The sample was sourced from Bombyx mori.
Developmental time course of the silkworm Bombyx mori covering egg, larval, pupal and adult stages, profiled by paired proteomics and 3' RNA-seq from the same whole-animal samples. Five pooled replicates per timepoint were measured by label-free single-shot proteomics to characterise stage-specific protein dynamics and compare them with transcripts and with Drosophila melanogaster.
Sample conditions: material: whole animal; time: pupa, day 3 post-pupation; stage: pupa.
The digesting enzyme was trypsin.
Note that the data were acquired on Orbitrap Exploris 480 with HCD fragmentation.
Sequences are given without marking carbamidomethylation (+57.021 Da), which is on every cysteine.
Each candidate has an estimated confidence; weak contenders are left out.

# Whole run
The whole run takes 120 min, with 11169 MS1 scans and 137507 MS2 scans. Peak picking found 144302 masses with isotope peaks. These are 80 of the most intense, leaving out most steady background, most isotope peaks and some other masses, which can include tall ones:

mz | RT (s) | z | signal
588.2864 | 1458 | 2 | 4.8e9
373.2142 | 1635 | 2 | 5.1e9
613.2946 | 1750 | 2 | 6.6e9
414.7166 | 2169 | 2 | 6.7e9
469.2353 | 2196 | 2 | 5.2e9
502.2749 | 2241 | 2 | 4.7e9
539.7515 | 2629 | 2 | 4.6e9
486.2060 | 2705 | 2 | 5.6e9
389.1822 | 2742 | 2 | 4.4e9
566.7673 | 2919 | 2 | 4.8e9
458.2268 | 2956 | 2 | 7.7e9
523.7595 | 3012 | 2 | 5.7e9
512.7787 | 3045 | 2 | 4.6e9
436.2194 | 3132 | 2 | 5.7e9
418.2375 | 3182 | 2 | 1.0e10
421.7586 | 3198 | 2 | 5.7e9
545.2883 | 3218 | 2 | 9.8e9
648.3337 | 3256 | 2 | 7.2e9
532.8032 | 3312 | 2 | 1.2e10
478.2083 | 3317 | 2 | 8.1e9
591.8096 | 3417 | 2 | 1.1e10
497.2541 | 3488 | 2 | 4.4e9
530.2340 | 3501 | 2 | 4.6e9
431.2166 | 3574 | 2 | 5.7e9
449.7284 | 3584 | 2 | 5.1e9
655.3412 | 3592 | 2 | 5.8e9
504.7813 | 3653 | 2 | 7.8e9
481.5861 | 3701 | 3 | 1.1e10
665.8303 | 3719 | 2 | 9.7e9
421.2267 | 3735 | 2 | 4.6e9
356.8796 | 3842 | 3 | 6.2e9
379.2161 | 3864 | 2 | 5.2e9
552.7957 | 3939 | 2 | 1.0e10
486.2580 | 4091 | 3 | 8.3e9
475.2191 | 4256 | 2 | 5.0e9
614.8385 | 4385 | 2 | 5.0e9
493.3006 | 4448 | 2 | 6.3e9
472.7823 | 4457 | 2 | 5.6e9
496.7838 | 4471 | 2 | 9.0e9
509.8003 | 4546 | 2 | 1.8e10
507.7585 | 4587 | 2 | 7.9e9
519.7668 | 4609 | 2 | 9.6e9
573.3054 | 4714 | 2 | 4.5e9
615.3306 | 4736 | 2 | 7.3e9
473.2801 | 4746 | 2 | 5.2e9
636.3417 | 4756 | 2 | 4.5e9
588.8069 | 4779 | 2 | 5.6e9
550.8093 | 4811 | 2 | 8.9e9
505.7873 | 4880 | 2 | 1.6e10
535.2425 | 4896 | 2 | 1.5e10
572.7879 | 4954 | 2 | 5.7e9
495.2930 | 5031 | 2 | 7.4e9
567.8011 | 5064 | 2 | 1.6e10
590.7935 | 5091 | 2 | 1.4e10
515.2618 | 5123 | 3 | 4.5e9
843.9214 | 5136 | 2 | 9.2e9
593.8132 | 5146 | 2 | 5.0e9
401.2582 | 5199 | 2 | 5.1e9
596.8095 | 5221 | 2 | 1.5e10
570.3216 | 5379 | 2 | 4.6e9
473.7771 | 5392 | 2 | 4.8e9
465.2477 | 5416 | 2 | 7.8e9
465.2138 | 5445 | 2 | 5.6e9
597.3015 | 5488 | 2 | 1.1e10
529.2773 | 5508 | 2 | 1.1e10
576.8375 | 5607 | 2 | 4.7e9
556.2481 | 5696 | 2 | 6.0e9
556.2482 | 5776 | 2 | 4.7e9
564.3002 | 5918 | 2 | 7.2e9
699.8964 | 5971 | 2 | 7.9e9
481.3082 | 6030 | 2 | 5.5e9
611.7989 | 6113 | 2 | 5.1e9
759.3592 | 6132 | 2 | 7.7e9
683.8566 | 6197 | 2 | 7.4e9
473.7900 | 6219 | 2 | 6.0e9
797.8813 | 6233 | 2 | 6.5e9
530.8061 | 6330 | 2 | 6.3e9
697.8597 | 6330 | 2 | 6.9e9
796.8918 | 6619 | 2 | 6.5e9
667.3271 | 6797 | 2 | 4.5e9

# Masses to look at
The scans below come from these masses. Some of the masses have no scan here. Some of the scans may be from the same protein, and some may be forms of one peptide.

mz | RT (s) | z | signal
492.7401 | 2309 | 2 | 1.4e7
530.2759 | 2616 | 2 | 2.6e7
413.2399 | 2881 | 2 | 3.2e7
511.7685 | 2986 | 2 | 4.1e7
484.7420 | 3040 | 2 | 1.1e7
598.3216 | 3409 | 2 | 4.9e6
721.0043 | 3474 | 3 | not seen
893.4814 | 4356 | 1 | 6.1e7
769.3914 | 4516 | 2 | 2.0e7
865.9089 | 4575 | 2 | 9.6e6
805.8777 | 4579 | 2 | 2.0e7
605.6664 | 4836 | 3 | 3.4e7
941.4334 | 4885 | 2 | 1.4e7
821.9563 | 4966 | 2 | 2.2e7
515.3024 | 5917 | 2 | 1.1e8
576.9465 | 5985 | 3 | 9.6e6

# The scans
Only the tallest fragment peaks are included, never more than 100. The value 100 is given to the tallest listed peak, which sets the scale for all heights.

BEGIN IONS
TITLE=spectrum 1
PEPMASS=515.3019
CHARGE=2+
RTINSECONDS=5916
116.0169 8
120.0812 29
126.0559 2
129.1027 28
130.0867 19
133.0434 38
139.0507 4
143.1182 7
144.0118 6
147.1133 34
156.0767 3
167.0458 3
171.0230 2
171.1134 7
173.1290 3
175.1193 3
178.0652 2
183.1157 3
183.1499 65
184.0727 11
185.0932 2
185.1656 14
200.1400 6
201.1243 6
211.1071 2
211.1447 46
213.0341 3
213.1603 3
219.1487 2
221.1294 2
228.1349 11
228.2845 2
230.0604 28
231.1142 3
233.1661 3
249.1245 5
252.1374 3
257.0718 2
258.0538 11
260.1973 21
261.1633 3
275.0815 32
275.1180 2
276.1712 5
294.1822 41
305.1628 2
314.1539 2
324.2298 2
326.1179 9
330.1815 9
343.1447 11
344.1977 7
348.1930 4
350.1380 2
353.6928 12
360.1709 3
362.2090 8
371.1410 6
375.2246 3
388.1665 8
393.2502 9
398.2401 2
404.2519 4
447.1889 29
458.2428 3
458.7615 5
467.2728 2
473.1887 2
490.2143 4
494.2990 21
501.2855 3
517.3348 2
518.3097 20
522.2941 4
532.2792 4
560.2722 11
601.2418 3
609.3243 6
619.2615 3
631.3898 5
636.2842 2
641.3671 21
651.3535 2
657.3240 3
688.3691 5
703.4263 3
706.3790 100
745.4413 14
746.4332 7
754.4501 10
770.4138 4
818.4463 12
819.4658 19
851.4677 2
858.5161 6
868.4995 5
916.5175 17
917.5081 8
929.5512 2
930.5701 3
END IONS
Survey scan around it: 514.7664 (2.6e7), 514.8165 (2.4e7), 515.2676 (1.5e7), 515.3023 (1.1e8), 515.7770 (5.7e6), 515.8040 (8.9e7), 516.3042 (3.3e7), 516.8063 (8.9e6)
Top hit: IPLPSFDLK
Match probability: 99%
Protein: Cubilin (A0A8R2R269)
Peaks accounted for: imm(F) (120.0812); y1-H2O (129.1027); y1-NH3 (130.0867); y1 (147.1133); a2 (183.1499); b2 (211.1447); y2 (260.1973); y5 2+ (305.1628); b3 (324.2298); int SFD (350.1380); y6 2+ (353.6928); y3 (375.2246); int PSFD (447.1889); y8 2+ (458.7615); y4 (522.2941); int PSFDL (560.2722); y5 (609.3243); int PLPSFD (657.3240); y6-H2O (688.3691); y6 (706.3790); b7 (770.4138); y7 (819.4658); y8 (916.5175)

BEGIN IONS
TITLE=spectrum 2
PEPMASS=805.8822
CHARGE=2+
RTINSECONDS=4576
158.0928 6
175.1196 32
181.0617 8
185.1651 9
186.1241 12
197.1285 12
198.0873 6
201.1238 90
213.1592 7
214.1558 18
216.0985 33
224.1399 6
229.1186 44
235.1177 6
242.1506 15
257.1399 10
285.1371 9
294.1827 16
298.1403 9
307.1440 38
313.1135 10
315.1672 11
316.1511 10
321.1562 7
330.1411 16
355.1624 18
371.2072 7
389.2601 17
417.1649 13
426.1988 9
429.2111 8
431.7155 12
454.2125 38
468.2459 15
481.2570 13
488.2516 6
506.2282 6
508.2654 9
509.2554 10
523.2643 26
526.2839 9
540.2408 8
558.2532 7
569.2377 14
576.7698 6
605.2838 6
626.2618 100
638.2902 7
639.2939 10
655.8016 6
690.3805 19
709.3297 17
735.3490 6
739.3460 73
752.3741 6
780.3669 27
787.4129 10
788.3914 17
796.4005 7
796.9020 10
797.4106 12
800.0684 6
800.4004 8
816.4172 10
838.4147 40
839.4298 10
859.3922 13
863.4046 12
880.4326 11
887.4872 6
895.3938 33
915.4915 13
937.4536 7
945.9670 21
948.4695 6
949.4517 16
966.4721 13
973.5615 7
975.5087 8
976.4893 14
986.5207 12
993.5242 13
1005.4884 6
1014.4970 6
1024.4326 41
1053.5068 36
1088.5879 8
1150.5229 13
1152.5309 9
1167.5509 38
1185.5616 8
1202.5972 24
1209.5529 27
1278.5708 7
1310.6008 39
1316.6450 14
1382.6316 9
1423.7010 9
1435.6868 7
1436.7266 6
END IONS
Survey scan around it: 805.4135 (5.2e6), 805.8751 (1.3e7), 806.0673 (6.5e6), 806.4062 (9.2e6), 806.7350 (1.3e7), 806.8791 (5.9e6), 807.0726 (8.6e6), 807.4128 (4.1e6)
Top hit: DLSQNSQVIGDFCK
Match probability: 99%
Protein: Cubilin (A0A8R2R269)
Peaks accounted for: a2 (201.1238); b2 (229.1186); b3-H2O (298.1403); y2 (307.1440); int SQV (315.1672); b3 (316.1511); int SQN (330.1411); b4-H2O (426.1988); int NSQV (429.2111); y3 (454.2125); b5-H2O (540.2408); b5 (558.2532); y4 (569.2377); y5 (626.2618); y6 (739.3460); y7 (838.4147); y8-H2O (948.4695); y8-NH3 (949.4517); y8 (966.4721); y9 (1053.5068); y10-NH3 (1150.5229); y10 (1167.5509); y11-NH3 (1278.5708); y12 (1382.6316)

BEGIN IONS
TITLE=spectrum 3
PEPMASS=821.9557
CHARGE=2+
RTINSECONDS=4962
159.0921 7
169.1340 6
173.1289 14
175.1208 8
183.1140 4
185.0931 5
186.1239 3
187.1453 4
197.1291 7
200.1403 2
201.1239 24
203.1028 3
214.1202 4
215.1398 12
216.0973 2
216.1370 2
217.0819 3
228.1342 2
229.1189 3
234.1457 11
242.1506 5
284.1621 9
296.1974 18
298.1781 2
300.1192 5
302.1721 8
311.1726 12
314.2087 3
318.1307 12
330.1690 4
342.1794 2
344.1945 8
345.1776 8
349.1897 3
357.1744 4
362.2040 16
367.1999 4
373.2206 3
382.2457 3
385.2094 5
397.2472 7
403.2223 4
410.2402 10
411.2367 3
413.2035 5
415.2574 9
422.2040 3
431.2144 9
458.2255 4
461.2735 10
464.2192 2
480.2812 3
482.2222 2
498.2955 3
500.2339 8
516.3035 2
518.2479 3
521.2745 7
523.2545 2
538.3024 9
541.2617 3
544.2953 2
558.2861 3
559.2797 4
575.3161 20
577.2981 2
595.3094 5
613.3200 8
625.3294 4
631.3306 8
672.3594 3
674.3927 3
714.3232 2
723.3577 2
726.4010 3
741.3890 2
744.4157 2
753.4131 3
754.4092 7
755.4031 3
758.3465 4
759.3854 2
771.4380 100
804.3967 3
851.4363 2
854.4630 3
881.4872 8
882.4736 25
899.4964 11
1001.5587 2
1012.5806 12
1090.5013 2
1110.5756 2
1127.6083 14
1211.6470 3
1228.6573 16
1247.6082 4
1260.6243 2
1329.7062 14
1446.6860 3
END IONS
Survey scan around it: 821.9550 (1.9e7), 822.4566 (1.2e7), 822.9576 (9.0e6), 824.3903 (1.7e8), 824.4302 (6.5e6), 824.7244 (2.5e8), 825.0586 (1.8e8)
Top hit: LSITTDLQPVNVQSK
Match probability: 99%
Protein: Cubilin (A0A8R2R269)
Peaks accounted for: int PV-CO (169.1340); a2 (173.1289); b2-H2O (183.1140); int TT-H2O (185.0931); int VN-CO (186.1239); int IT-CO (187.1453); int PV (197.1291); int VQ-CO (200.1403); b2 (201.1239); int TT (203.1028); int VN (214.1202); int IT (215.1398); int QS (216.0973); y2-H2O (216.1370); int TD (217.0819); int VQ (228.1342); int DL (229.1189); y2 (234.1457); int LQ (242.1506); int SIT-H2O (284.1621); b3-H2O (296.1974); int TTD-H2O (300.1192); int SIT (302.1721); int PVN (311.1726); b3 (314.2087); int TTD (318.1307); int TDL (330.1690); int NVQ (342.1794); y3-H2O (344.1945); y3-NH3 (345.1776); y3 (362.2040); b4-H2O (397.2472); int SITT (403.2223); int PVNV (410.2402); b4 (415.2574); int ITTD (431.2144); int TDLQ (458.2255); y4 (461.2735); b5-H2O (498.2955); b5 (516.3035); int PVNVQ (538.3024); y5-NH3 (558.2861); y5 (575.3161); b6-H2O (613.3200); int PVNVQS (625.3294); b6 (631.3306); b7-H2O (726.4010); b7 (744.4157); y7-NH3 (754.4092); y7 (771.4380); b8-H2O (854.4630); y8-H2O (881.4872); y8-NH3 (882.4736); y8 (899.4964); y9 (1012.5806); y10-NH3 (1110.5756); y10 (1127.6083); y11 (1228.6573); y12 (1329.7062)

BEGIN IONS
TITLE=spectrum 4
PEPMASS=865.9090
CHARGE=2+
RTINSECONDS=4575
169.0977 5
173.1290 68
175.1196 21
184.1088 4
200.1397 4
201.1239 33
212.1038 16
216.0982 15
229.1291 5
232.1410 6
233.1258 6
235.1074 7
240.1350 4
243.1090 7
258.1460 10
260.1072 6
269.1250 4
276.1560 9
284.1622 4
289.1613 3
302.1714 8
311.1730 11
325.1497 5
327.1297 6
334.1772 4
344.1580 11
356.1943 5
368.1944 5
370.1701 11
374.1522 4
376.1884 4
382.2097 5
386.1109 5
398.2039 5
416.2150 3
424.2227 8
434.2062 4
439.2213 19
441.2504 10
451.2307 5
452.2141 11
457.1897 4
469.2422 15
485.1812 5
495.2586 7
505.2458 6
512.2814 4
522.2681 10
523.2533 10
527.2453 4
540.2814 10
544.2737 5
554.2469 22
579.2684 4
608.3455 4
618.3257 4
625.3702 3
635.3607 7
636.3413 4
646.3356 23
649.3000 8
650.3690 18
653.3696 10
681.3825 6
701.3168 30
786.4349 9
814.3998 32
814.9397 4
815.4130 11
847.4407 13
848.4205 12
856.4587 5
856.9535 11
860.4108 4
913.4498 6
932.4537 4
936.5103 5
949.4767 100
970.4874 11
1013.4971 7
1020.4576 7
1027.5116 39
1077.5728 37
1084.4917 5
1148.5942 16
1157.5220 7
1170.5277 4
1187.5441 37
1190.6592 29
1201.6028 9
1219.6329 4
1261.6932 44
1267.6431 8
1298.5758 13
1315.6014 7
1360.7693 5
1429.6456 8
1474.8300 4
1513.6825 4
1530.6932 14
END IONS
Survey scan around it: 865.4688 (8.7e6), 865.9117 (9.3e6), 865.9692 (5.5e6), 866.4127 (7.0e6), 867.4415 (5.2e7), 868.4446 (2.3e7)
Top hit: TVTNQCGGVLFDYEK
Match probability: 99%
Protein: Cubilin (A0A8R2R269)
Peaks accounted for: a2 (173.1290); b2 (201.1239); y2-H2O (258.1460); y2 (276.1560); b3-H2O (284.1622); b3 (302.1714); int TNQ (344.1580); int CGGV (374.1522); int LFD (376.1884); b4-H2O (398.2039); b4 (416.2150); y3 (439.2213); b5-NH3 (527.2453); b5 (544.2737); y4 (554.2469); y11-H2O 2+ (649.3000); y5 (701.3168); y6 (814.3998); y8 (970.4874); y9 (1027.5116); y10 (1187.5441); y11-NH3 (1298.5758); y11 (1315.6014); y12 (1429.6456); y13 (1530.6932)
Likely also present: TGPNVALKPSDFTINR, 2+, precursor 865.47. Ions: y1 (175.1196); y2 (289.1613); b4 (370.1701); b5 (469.2422); b6 (540.2814); y8 (949.4767); y9 (1077.5728); y10 (1190.6592); y11 (1261.6932); y12 (1360.7693)

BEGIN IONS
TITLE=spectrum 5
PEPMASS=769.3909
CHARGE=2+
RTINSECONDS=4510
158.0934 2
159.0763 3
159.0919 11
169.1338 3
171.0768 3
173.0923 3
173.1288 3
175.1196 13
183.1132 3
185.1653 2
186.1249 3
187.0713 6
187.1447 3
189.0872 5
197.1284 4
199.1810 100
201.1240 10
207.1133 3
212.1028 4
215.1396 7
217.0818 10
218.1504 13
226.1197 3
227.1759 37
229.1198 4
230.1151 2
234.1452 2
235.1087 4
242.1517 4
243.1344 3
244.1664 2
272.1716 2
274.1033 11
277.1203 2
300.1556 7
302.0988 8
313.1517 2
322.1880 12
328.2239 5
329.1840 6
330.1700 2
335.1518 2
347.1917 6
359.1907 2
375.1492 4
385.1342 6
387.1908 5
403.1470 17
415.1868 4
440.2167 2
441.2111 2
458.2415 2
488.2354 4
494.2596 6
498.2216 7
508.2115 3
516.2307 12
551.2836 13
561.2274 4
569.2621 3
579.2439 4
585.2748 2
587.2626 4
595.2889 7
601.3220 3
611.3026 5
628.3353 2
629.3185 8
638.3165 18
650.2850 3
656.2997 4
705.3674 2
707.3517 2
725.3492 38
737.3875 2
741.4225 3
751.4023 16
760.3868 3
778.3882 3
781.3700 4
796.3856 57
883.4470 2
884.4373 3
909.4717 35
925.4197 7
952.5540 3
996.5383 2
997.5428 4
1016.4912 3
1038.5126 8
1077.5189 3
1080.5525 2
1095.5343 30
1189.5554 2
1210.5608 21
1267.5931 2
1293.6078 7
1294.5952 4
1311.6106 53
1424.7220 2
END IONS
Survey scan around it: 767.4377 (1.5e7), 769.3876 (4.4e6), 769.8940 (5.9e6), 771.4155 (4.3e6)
Top hit: LITDGEIASSGFEAK
Match probability: 99%
Protein: Cubilin (A0A8R2R269)
Peaks accounted for: int AS (159.0763); int GE (187.0713); int IT-CO (187.1447); int TD-CO (189.0872); int IT-H2O (197.1284); a2 (199.1810); y2-NH3 (201.1240); int IT (215.1396); int TD (217.0818); y2 (218.1504); b2 (227.1759); int EI (243.1344); int TDG (274.1033); int FE (277.1203); int GEI (300.1556); int DGE (302.0988); b3 (328.2239); y3-H2O (329.1840); y3-NH3 (330.1700); y3 (347.1917); int IASS (359.1907); int ITDG (387.1908); int TDGE (403.1470); int DGEI (415.1868); y4 (494.2596); y5 (551.2836); a6 (601.3220); b6-H2O (611.3026); b6 (629.3185); y6 (638.3165); y7 (725.3492); prec-H2O 2+ (760.3868); y8 (796.3856); y9 (909.4717); y10 (1038.5126); y11-H2O (1077.5189); y11 (1095.5343); y12 (1210.5608); y13-H2O (1293.6078); y13 (1311.6106)

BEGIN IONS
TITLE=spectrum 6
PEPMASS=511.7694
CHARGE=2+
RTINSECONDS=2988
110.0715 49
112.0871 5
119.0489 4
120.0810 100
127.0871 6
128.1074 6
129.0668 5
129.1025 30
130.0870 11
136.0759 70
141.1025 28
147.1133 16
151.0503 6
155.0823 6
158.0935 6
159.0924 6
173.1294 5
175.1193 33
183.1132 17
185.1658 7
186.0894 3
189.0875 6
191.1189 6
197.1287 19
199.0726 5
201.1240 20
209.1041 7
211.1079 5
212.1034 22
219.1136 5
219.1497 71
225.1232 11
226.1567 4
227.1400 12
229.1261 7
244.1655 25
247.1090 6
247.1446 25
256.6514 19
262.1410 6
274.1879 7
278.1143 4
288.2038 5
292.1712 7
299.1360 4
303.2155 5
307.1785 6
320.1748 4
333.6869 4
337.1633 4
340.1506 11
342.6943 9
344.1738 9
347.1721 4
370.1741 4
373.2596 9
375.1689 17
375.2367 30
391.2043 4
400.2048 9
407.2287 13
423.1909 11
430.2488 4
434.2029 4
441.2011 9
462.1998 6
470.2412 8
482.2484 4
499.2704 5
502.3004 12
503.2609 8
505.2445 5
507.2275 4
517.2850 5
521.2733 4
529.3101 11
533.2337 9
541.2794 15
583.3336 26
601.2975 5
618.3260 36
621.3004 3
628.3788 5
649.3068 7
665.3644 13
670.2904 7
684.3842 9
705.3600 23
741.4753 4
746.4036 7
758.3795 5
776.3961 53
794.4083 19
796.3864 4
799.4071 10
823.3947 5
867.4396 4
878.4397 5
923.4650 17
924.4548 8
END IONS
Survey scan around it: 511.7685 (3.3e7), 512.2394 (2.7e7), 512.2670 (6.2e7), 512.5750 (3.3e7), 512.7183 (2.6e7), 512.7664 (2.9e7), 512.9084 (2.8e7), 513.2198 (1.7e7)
Top hit: VFASPNYPK
Match probability: 99%
Protein: Cubilin (A0A8R2R269)
Peaks accounted for: imm(F) (120.0810); y1-H2O (129.1025); y1-NH3 (130.0870); imm(Y) (136.0759); y1 (147.1133); a2 (219.1497); y2-H2O (226.1567); y2-NH3 (227.1400); y2 (244.1655); b2 (247.1446); int SPN (299.1360); y6-H2O 2+ (344.1738); int ASPN (370.1741); int PNY (375.1689); y3 (407.2287); int SPNY (462.1998); prec-NH3 2+ (503.2609); y4 (521.2733); y5-NH3 (601.2975); y5 (618.3260); y6 (705.3600); y7-H2O (758.3795); y7 (776.3961); y8 (923.4650)

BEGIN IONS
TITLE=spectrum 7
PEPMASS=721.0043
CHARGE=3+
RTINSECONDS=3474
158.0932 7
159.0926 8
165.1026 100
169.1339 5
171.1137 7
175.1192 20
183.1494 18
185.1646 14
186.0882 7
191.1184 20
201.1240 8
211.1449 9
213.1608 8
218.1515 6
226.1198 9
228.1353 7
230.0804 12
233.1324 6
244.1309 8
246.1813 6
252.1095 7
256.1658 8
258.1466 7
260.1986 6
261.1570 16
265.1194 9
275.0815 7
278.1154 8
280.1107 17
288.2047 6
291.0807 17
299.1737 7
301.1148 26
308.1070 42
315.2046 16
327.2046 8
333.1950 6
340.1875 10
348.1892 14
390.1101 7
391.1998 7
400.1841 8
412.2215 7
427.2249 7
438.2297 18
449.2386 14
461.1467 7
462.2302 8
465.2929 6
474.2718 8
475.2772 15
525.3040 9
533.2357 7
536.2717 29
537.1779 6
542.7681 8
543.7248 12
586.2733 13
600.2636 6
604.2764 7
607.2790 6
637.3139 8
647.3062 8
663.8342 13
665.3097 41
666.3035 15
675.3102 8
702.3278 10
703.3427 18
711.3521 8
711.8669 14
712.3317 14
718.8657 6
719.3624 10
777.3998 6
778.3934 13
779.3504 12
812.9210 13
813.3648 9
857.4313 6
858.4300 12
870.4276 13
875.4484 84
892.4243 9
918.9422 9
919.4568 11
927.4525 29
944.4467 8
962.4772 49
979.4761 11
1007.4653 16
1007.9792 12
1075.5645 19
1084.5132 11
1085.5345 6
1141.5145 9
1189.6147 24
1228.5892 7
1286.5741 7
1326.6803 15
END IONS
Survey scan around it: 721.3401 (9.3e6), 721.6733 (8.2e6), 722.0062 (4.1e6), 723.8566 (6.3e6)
Top hit: FCNDAVQHNLSPIESTSNK
Match probability: 99%
Protein: Cubilin (A0A8R2R269)
Peaks accounted for: int AV (171.1137); int PI-CO (183.1494); int LS (201.1240); int PI (211.1449); int VQ (228.1353); y2-NH3 (244.1309); int HN (252.1095); y2 (261.1570); int CN (275.0815); a2 (280.1107); int AVQ (299.1737); int NDA (301.1148); b2 (308.1070); int PIE (340.1875); y3 (348.1892); int CND (390.1101); int NDAV (400.1841); int NLSP (412.2215); y8 2+ (438.2297); y4 (449.2386); int CNDA (461.1467); y5 (536.2717); b4 (537.1779); b9 2+ (543.7248); b10 2+ (600.2636); y6-H2O (647.3062); y12 2+ (663.8342); y6 (665.3097); y13-H2O 2+ (718.8657); y13-NH3 2+ (719.3624); y14 2+ (777.3998); y7 (778.3934); y15 2+ (812.9210); b14 2+ (813.3648); y8-H2O (857.4313); y8-NH3 (858.4300); y16 2+ (870.4276); y8 (875.4484); y17-NH3 2+ (918.9422); y17 2+ (927.4525); y9 (962.4772); y18 2+ (1007.4653); y10 (1075.5645); y11 (1189.6147); b11 (1286.5741); y12 (1326.6803)

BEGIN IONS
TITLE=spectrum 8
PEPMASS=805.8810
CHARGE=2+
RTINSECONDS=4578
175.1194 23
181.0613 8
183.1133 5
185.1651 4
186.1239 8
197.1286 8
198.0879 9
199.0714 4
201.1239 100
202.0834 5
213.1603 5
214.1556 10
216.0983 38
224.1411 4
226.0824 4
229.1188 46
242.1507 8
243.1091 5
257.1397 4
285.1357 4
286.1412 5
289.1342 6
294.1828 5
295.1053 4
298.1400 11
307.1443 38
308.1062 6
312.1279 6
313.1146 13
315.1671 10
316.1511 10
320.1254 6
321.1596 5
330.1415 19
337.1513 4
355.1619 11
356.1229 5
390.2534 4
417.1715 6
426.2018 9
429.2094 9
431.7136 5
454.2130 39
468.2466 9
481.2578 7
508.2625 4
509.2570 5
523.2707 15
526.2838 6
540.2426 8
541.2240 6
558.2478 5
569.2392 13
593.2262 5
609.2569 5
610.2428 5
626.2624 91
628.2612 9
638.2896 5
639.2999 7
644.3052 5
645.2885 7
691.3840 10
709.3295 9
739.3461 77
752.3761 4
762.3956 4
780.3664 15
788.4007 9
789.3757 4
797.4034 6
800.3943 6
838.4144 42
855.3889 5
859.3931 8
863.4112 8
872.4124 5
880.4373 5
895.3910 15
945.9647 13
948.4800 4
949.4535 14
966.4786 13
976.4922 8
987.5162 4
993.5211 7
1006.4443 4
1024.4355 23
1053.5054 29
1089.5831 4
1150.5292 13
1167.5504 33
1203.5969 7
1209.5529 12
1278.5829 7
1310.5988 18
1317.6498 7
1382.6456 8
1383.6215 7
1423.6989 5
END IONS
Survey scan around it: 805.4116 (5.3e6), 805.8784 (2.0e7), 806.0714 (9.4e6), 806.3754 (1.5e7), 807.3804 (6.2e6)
The same precursor as scan 2 and at about the same time. The peaks in common include that scan's y4, y5, y6, y7, y8, y9, y10 and y12.
Top hit: DLSQNSQVIGDFCK
Match probability: 99%
Protein: Cubilin (A0A8R2R269)
Peaks accounted for: int VI-CO (185.1651); int SQ-H2O (198.0879); a2 (201.1239); int NS (202.0834); int VI (213.1603); int SQ (216.0983); b2 (229.1188); int QN (243.1091); int IGD (286.1412); y2-H2O (289.1342); b3-H2O (298.1400); y2 (307.1443); int FC (308.1062); int SQV (315.1671); b3 (316.1511); int GDF (320.1254); int SQN (330.1415); int SQNS (417.1715); b4-H2O (426.2018); int NSQV (429.2094); y3 (454.2130); b5-H2O (540.2426); b5-NH3 (541.2240); b5 (558.2478); y4 (569.2392); y5 (626.2624); b6-NH3 (628.2612); y11-H2O 2+ (639.2999); b6 (645.2885); y6 (739.3461); y7 (838.4144); b8-NH3 (855.3889); b8 (872.4124); y8-NH3 (949.4535); y8 (966.4786); y9 (1053.5054); y10-NH3 (1150.5292); y10 (1167.5504); y11-NH3 (1278.5829); y12 (1382.6456)

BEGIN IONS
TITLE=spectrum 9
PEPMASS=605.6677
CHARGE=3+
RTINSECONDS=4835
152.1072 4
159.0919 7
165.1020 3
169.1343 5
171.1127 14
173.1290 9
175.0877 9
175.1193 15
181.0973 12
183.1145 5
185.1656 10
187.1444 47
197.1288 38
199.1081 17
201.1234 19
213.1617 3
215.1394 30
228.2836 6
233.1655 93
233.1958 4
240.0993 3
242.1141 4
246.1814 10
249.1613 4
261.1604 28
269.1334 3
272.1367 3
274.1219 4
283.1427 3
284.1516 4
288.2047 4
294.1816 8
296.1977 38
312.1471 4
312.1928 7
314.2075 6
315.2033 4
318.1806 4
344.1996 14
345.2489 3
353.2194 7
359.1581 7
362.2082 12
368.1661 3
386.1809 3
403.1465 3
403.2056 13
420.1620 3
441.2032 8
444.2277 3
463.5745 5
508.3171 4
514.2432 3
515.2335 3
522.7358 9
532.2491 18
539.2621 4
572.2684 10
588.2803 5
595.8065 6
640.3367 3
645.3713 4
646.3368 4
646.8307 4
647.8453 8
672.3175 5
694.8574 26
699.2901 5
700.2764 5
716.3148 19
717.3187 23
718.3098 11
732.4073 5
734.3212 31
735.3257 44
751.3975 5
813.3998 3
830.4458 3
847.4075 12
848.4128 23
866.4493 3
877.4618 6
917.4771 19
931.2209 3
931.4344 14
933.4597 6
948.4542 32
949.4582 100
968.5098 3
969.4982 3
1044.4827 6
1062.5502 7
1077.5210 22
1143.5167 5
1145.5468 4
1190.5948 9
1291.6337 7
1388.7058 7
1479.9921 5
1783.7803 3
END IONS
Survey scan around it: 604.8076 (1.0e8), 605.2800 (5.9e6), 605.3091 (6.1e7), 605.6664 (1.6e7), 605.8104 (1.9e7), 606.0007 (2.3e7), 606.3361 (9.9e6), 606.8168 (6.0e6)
Top hit: LTVLPTICGQSHYVVK
Match probability: 99%
Protein: Cubilin (A0A8R2R269)
Peaks accounted for: y3 2+ (173.1290); a2 (187.1444); b2-H2O (197.1288); b2 (215.1394); y2 (246.1814); int LPT-H2O (294.1816); b3-H2O (296.1977); int LPT (312.1928); b3 (314.2075); y3 (345.2489); int YVV (362.2082); y4 (508.3171); y9 2+ (539.2621); y10 2+ (595.8065); y5 (645.3713); y11 2+ (646.3368); y12 2+ (694.8574); y6 (732.4073); y13 2+ (751.3975); y8 (917.4771); y9 (1077.5210); y10 (1190.5948); y11 (1291.6337); y12 (1388.7058)

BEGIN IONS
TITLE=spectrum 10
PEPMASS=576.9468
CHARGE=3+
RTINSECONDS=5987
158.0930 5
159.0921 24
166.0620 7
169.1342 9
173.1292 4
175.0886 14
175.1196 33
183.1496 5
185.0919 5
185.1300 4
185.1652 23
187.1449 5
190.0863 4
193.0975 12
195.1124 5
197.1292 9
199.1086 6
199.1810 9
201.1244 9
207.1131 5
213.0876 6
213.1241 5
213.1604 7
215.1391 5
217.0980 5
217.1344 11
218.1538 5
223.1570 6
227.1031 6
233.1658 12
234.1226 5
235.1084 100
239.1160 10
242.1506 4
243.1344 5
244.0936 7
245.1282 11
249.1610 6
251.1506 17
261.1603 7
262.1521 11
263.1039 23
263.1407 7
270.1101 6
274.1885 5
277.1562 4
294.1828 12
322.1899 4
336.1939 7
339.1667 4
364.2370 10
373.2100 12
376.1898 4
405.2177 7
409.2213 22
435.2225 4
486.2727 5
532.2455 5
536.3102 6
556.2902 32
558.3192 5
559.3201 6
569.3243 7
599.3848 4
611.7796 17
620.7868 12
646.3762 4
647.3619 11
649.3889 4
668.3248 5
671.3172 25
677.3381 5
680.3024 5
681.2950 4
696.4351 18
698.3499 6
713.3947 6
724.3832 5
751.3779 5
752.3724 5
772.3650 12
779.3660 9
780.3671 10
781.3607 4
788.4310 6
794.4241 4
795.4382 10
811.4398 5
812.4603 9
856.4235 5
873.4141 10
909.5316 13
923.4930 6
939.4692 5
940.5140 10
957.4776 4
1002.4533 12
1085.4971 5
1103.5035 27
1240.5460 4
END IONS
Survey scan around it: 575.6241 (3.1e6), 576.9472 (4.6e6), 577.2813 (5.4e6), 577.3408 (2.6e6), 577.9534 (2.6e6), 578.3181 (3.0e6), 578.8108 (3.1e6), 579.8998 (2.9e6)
Top hit: DFILHTETTDFFSR
Match probability: 99%
Protein: Cubilin (A0A8R2R269)
Peaks accounted for: y1-NH3 (158.0930); y1 (175.1196); int LH-CO (223.1570); int FI-CO (233.1658); a2 (235.1084); int HT (239.1160); y2-NH3 (245.1282); int LH (251.1506); int FI (261.1603); y2 (262.1521); b2 (263.1039); int ILH (364.2370); b3 (376.1898); y3 (409.2213); y4 (556.2902); y10-H2O 2+ (611.7796); y10 2+ (620.7868); y11-H2O 2+ (668.3248); y5 (671.3172); y6 (772.3650); b7 (856.4235); y7 (873.4141); b8-H2O (939.4692); b8 (957.4776); y8 (1002.4533); y9-H2O (1085.4971); y9 (1103.5035)

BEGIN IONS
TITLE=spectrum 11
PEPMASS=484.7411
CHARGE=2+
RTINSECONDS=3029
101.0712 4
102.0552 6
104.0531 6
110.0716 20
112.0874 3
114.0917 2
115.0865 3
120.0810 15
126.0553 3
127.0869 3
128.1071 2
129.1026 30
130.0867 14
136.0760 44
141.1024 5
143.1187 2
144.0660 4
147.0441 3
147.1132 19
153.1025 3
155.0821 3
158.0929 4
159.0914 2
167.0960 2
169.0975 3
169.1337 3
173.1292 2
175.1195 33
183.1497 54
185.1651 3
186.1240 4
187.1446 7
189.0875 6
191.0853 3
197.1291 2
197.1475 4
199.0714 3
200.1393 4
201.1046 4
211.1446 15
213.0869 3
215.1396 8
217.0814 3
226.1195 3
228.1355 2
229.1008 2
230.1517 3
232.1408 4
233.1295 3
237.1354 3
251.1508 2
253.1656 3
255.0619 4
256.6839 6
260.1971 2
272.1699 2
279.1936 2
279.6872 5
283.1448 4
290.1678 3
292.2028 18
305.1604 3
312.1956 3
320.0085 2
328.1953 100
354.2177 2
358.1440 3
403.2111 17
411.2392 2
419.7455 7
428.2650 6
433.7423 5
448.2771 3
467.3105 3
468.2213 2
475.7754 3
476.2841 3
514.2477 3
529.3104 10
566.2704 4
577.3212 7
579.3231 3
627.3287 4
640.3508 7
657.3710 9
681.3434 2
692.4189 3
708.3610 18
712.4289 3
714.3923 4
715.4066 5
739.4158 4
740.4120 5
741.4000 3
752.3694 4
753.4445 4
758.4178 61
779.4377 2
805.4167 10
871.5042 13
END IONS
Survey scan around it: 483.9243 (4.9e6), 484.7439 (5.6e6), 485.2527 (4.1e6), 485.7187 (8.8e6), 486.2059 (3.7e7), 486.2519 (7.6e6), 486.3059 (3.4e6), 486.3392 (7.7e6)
Top hit: YPMETSLK
Match probability: 99%
Protein: Cubilin (A0A8R2R269)
Peaks accounted for: imm(E) (102.0552); imm(M) (104.0531); y1-H2O (129.1026); y1-NH3 (130.0867); imm(Y) (136.0760); y1 (147.1132); a2 (233.1295); y2 (260.1971); y7 2+ (403.2111); y4 (448.2771); y5 (577.3212); y6 (708.3610); y7 (805.4167)

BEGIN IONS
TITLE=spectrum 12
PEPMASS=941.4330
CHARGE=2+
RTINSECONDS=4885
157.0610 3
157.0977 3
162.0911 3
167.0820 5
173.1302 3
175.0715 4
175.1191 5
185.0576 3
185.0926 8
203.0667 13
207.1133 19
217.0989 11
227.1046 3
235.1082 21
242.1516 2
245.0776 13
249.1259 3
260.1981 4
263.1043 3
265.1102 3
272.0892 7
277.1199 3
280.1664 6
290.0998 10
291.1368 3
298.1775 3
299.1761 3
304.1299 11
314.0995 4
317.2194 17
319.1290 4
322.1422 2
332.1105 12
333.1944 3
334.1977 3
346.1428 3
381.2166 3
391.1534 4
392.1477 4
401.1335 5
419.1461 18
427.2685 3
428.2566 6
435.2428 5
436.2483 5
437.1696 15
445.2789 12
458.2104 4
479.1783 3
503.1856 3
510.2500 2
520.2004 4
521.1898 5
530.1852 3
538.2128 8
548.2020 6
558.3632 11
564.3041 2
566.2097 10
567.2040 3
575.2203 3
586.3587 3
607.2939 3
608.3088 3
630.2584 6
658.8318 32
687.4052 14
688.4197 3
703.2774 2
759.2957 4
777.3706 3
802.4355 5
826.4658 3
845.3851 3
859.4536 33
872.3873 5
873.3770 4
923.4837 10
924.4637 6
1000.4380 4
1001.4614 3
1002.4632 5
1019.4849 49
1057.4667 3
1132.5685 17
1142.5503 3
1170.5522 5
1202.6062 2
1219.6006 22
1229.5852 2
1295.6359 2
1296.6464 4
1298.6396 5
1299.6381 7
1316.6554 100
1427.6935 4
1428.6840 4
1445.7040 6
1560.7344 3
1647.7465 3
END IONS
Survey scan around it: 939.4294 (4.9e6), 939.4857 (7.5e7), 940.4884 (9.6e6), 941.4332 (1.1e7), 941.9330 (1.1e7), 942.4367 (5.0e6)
Top hit: FSSDEPSLCGDELQGLK
Match probability: 99%
Protein: Cubilin (A0A8R2R269)
Peaks accounted for: int SS-H2O (157.0610); int PS-CO (157.0977); int PS-H2O (167.0820); int SS (175.0715); int SD-H2O (185.0576); int PS (185.0926); int SD (203.0667); a2 (207.1133); b2-H2O (217.0989); int EP (227.1046); b2 (235.1082); int LQ (242.1516); int DE (245.0776); y2 (260.1981); int SSD-H2O (272.0892); int PSL-H2O (280.1664); int SSD (290.0998); int PSL (298.1775); b3-H2O (304.1299); int SDE-H2O (314.0995); y3 (317.2194); b3 (322.1422); int SDE (332.1105); y4-H2O (427.2685); y4-NH3 (428.2566); b4 (437.1696); y4 (445.2789); int PSLC (458.2104); y9 2+ (510.2500); a5 (538.2128); b5-H2O (548.2020); y5 (558.3632); b5 (566.2097); int PSLCGD (630.2584); y12 2+ (658.8318); y6 (687.4052); y7 (802.4355); y8 (859.4536); y9-NH3 (1002.4632); y9 (1019.4849); y10 (1132.5685); y11 (1219.6006); y12-H2O (1298.6396); y12-NH3 (1299.6381); y12 (1316.6554); y13-H2O (1427.6935); y13-NH3 (1428.6840); y13 (1445.7040); y14 (1560.7344); y15 (1647.7465)

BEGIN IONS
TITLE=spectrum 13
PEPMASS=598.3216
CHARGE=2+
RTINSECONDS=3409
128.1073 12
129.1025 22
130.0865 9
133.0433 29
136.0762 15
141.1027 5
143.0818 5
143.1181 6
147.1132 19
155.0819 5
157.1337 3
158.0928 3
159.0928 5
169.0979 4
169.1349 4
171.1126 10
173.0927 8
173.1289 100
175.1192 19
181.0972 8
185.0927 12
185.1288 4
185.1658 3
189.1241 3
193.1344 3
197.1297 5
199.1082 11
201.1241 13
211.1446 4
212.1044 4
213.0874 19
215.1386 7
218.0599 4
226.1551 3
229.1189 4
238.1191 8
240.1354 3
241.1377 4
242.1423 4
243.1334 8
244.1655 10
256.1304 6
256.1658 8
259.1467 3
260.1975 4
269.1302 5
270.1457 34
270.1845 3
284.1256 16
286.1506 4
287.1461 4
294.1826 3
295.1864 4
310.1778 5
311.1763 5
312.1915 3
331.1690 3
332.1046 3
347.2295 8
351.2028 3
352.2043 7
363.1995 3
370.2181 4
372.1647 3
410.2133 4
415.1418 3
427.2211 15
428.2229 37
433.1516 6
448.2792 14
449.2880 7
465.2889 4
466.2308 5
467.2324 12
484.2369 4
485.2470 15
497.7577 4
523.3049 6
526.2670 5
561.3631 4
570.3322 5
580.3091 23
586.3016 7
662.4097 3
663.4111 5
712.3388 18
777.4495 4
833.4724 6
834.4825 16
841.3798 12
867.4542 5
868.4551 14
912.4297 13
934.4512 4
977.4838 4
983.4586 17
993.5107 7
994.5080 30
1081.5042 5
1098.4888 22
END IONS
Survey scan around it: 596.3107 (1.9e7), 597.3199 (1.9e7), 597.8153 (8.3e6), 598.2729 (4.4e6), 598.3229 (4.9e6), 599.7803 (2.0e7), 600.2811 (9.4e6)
Top hit: SICGNTITSLK via the M+2 peak
Match probability: 90%
Protein: Cubilin (A0A8R2R269)
Peaks accounted for: y1-H2O (129.1025); y1-NH3 (130.0865); imm(C(cam)) (133.0433); y1 (147.1132); a2 (173.1289); b2 (201.1241); y2 (260.1975); int CGN (332.1046); y3 (347.2295); int CGNT (433.1516); y4 (448.2792); y5 (561.3631); y6 (662.4097); y6 isotope (663.4111); y8 (833.4724); y8 isotope (834.4825); y9 (993.5107); y9 isotope (994.5080)

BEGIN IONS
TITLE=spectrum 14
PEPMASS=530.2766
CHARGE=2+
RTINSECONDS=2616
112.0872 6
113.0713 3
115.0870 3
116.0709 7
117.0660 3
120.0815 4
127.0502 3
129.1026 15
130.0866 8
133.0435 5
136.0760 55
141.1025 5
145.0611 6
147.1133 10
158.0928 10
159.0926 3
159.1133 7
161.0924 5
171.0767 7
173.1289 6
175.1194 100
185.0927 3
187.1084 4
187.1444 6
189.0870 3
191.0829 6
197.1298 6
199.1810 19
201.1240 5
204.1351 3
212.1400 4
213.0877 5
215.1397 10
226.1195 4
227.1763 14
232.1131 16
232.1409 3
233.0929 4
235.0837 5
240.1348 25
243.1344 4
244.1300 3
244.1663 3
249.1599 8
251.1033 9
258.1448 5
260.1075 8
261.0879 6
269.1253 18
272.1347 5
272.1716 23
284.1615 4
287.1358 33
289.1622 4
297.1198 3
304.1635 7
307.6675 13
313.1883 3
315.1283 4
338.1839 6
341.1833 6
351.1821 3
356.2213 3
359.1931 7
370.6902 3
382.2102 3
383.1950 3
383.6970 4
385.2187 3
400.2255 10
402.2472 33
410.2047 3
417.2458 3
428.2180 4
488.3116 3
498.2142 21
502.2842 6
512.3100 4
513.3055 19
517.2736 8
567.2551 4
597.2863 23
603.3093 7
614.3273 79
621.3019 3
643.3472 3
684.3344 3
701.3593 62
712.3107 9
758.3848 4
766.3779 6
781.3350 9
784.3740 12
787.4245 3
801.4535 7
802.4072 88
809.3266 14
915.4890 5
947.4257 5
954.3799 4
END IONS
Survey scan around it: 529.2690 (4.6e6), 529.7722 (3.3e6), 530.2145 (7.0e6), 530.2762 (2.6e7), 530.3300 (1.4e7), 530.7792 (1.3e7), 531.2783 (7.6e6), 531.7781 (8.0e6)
Top hit: GSITSPDINR
Match probability: 99%
Protein: Cubilin (A0A8R2R269)
Peaks accounted for: imm(R-NH3) (112.0872); a2 (117.0660); b2-H2O (127.0502); b2 (145.0611); y1-NH3 (158.0928); int TS-CO (161.0924); int TS-H2O (171.0767); int SI-CO (173.1289); y1 (175.1194); int SP (185.0927); int IT-CO (187.1444); int TS (189.0870); int IT-H2O (197.1298); int SI (201.1240); int PD (213.0877); int IT (215.1397); b3-H2O (240.1348); b3 (258.1448); y2-NH3 (272.1347); y2 (289.1622); y5 2+ (307.6675); b4-H2O (341.1833); y6 2+ (351.1821); b4 (359.1931); y3-NH3 (385.2187); y3 (402.2472); b5-H2O (428.2180); y4 (517.2736); y5 (614.3273); y6-NH3 (684.3344); y6 (701.3593); y7 (802.4072); y8 (915.4890)

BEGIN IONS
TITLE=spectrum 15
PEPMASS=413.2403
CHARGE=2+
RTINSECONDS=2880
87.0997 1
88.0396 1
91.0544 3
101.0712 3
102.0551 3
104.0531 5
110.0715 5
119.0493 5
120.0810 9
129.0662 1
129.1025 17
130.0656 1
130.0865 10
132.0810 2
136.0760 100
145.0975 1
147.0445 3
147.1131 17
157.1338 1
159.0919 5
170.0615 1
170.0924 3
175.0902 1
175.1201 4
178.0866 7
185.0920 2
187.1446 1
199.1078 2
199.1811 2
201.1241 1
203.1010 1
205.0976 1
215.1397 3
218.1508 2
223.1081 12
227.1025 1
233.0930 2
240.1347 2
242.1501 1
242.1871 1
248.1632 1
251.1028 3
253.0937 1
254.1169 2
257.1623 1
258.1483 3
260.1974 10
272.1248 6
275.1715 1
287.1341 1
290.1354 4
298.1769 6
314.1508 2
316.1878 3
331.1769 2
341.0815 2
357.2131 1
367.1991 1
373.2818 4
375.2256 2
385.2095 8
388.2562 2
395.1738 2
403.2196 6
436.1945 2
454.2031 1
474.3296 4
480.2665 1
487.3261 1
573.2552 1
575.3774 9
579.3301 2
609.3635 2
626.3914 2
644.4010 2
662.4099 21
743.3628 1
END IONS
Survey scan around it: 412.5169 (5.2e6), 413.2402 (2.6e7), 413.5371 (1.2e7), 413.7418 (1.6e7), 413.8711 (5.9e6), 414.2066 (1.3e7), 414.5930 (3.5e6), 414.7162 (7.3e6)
Top hit: YSTTLIK
Match probability: 95%
Protein: Cubilin (A0A8R2R269)
Peaks accounted for: y1-H2O (129.1025); y1-NH3 (130.0865); imm(Y) (136.0760); y1 (147.1131); int TT-H2O (185.0920); int TL-CO (187.1446); int TT (203.1010); int TL (215.1397); a2 (223.1081); b2-H2O (233.0930); y2-H2O (242.1871); b2 (251.1028); y2 (260.1974); int STT-H2O (272.1248); int STT (290.1354); int TTL-H2O (298.1769); int TTL (316.1878); y3 (373.2818); int STTL (403.2196); y4 (474.3296); y5 (575.3774); y6-H2O (644.4010); y6 (662.4099)

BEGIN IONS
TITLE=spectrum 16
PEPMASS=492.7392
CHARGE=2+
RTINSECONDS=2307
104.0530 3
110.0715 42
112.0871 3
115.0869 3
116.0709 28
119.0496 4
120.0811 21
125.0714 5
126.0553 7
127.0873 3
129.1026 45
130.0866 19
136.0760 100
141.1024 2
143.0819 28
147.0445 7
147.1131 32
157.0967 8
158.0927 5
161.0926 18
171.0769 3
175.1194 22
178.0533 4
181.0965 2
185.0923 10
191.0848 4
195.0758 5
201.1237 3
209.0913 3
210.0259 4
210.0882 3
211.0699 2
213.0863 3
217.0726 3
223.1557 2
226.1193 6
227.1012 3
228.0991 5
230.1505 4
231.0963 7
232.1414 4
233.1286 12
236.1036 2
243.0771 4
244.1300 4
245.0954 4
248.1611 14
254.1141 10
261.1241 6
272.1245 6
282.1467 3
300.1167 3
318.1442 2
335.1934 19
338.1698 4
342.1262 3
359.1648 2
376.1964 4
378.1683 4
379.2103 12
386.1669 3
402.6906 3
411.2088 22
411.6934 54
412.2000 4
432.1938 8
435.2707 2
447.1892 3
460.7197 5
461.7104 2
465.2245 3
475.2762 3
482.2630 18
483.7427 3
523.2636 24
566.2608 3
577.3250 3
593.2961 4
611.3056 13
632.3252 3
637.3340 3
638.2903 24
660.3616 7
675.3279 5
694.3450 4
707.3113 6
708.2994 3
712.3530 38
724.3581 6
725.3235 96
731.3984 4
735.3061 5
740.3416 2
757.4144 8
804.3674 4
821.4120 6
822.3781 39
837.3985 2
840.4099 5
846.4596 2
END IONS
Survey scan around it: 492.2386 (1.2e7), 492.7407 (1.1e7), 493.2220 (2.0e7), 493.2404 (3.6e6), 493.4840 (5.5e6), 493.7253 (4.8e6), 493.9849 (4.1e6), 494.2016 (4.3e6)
Relative to scan 11, this peptide measures about 16.00 Da heavier. The peaks in common include that scan's y1 and y5. Shifted by that mass, divided by the ion's charge: that scan's y6 to 724.3581, y7 to 821.4120, y7 2+ to 411.2088.
Top hit: YPM[Oxidation]ETSLK
Match probability: 95%
Protein: Cubilin (A0A8R2R269)
Peaks accounted for: imm(M) (104.0530); y1-H2O (129.1026); y1-NH3 (130.0866); imm(Y) (136.0760); y1 (147.1131); a2 (233.1286); b2 (261.1241); y7-CH4SO 2+ (379.2103); y7 2+ (411.2088); y5 (577.3250); y6-CH4SO (660.3616); y6 (724.3581); y7-CH4SO (757.4144); y7 (821.4120)
Likely also present: YPSDFNSR, 2+, precursor 493.22. Ions: y1 (175.1194); y3 (376.1964); y4 (523.2636); y5 (638.2903); y6 (725.3235); y7 (822.3781)

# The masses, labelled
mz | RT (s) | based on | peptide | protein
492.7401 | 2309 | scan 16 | YPM[Oxidation]ETSLK | Cubilin (A0A8R2R269)
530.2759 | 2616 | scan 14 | GSITSPDINR | Cubilin (A0A8R2R269)
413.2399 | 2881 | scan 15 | YSTTLIK | Cubilin (A0A8R2R269)
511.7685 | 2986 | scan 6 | VFASPNYPK | Cubilin (A0A8R2R269)
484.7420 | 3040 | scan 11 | YPMETSLK | Cubilin (A0A8R2R269)
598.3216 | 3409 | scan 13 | SICGNTITSLK via the M+2 peak | Cubilin (A0A8R2R269)
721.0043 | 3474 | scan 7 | FCNDAVQHNLSPIESTSNK | Cubilin (A0A8R2R269)
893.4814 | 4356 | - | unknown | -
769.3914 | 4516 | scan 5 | LITDGEIASSGFEAK | Cubilin (A0A8R2R269)
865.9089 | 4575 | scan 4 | TVTNQCGGVLFDYEK | Cubilin (A0A8R2R269)
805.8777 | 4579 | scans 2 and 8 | DLSQNSQVIGDFCK | Cubilin (A0A8R2R269)
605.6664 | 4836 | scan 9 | LTVLPTICGQSHYVVK | Cubilin (A0A8R2R269)
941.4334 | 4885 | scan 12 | FSSDEPSLCGDELQGLK | Cubilin (A0A8R2R269)
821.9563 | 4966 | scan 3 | LSITTDLQPVNVQSK | Cubilin (A0A8R2R269)
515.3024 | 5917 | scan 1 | IPLPSFDLK | Cubilin (A0A8R2R269)
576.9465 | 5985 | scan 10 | DFILHTETTDFFSR | Cubilin (A0A8R2R269)

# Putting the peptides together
- Scans 1, 2, 3, 4, 5, 6, 7, 8, 9, 10, 11, 12, 13, 14, 15 and 16: 14 peptides of Cubilin (A0A8R2R269). These scans cover residues 2477-2495, 2544-2551, 2632-2658, 2679-2685, 2716-2735, 2815-2828, 2863-2886, 3323-3353, 3391-3405 and 3428-3441 of its 3726 residues.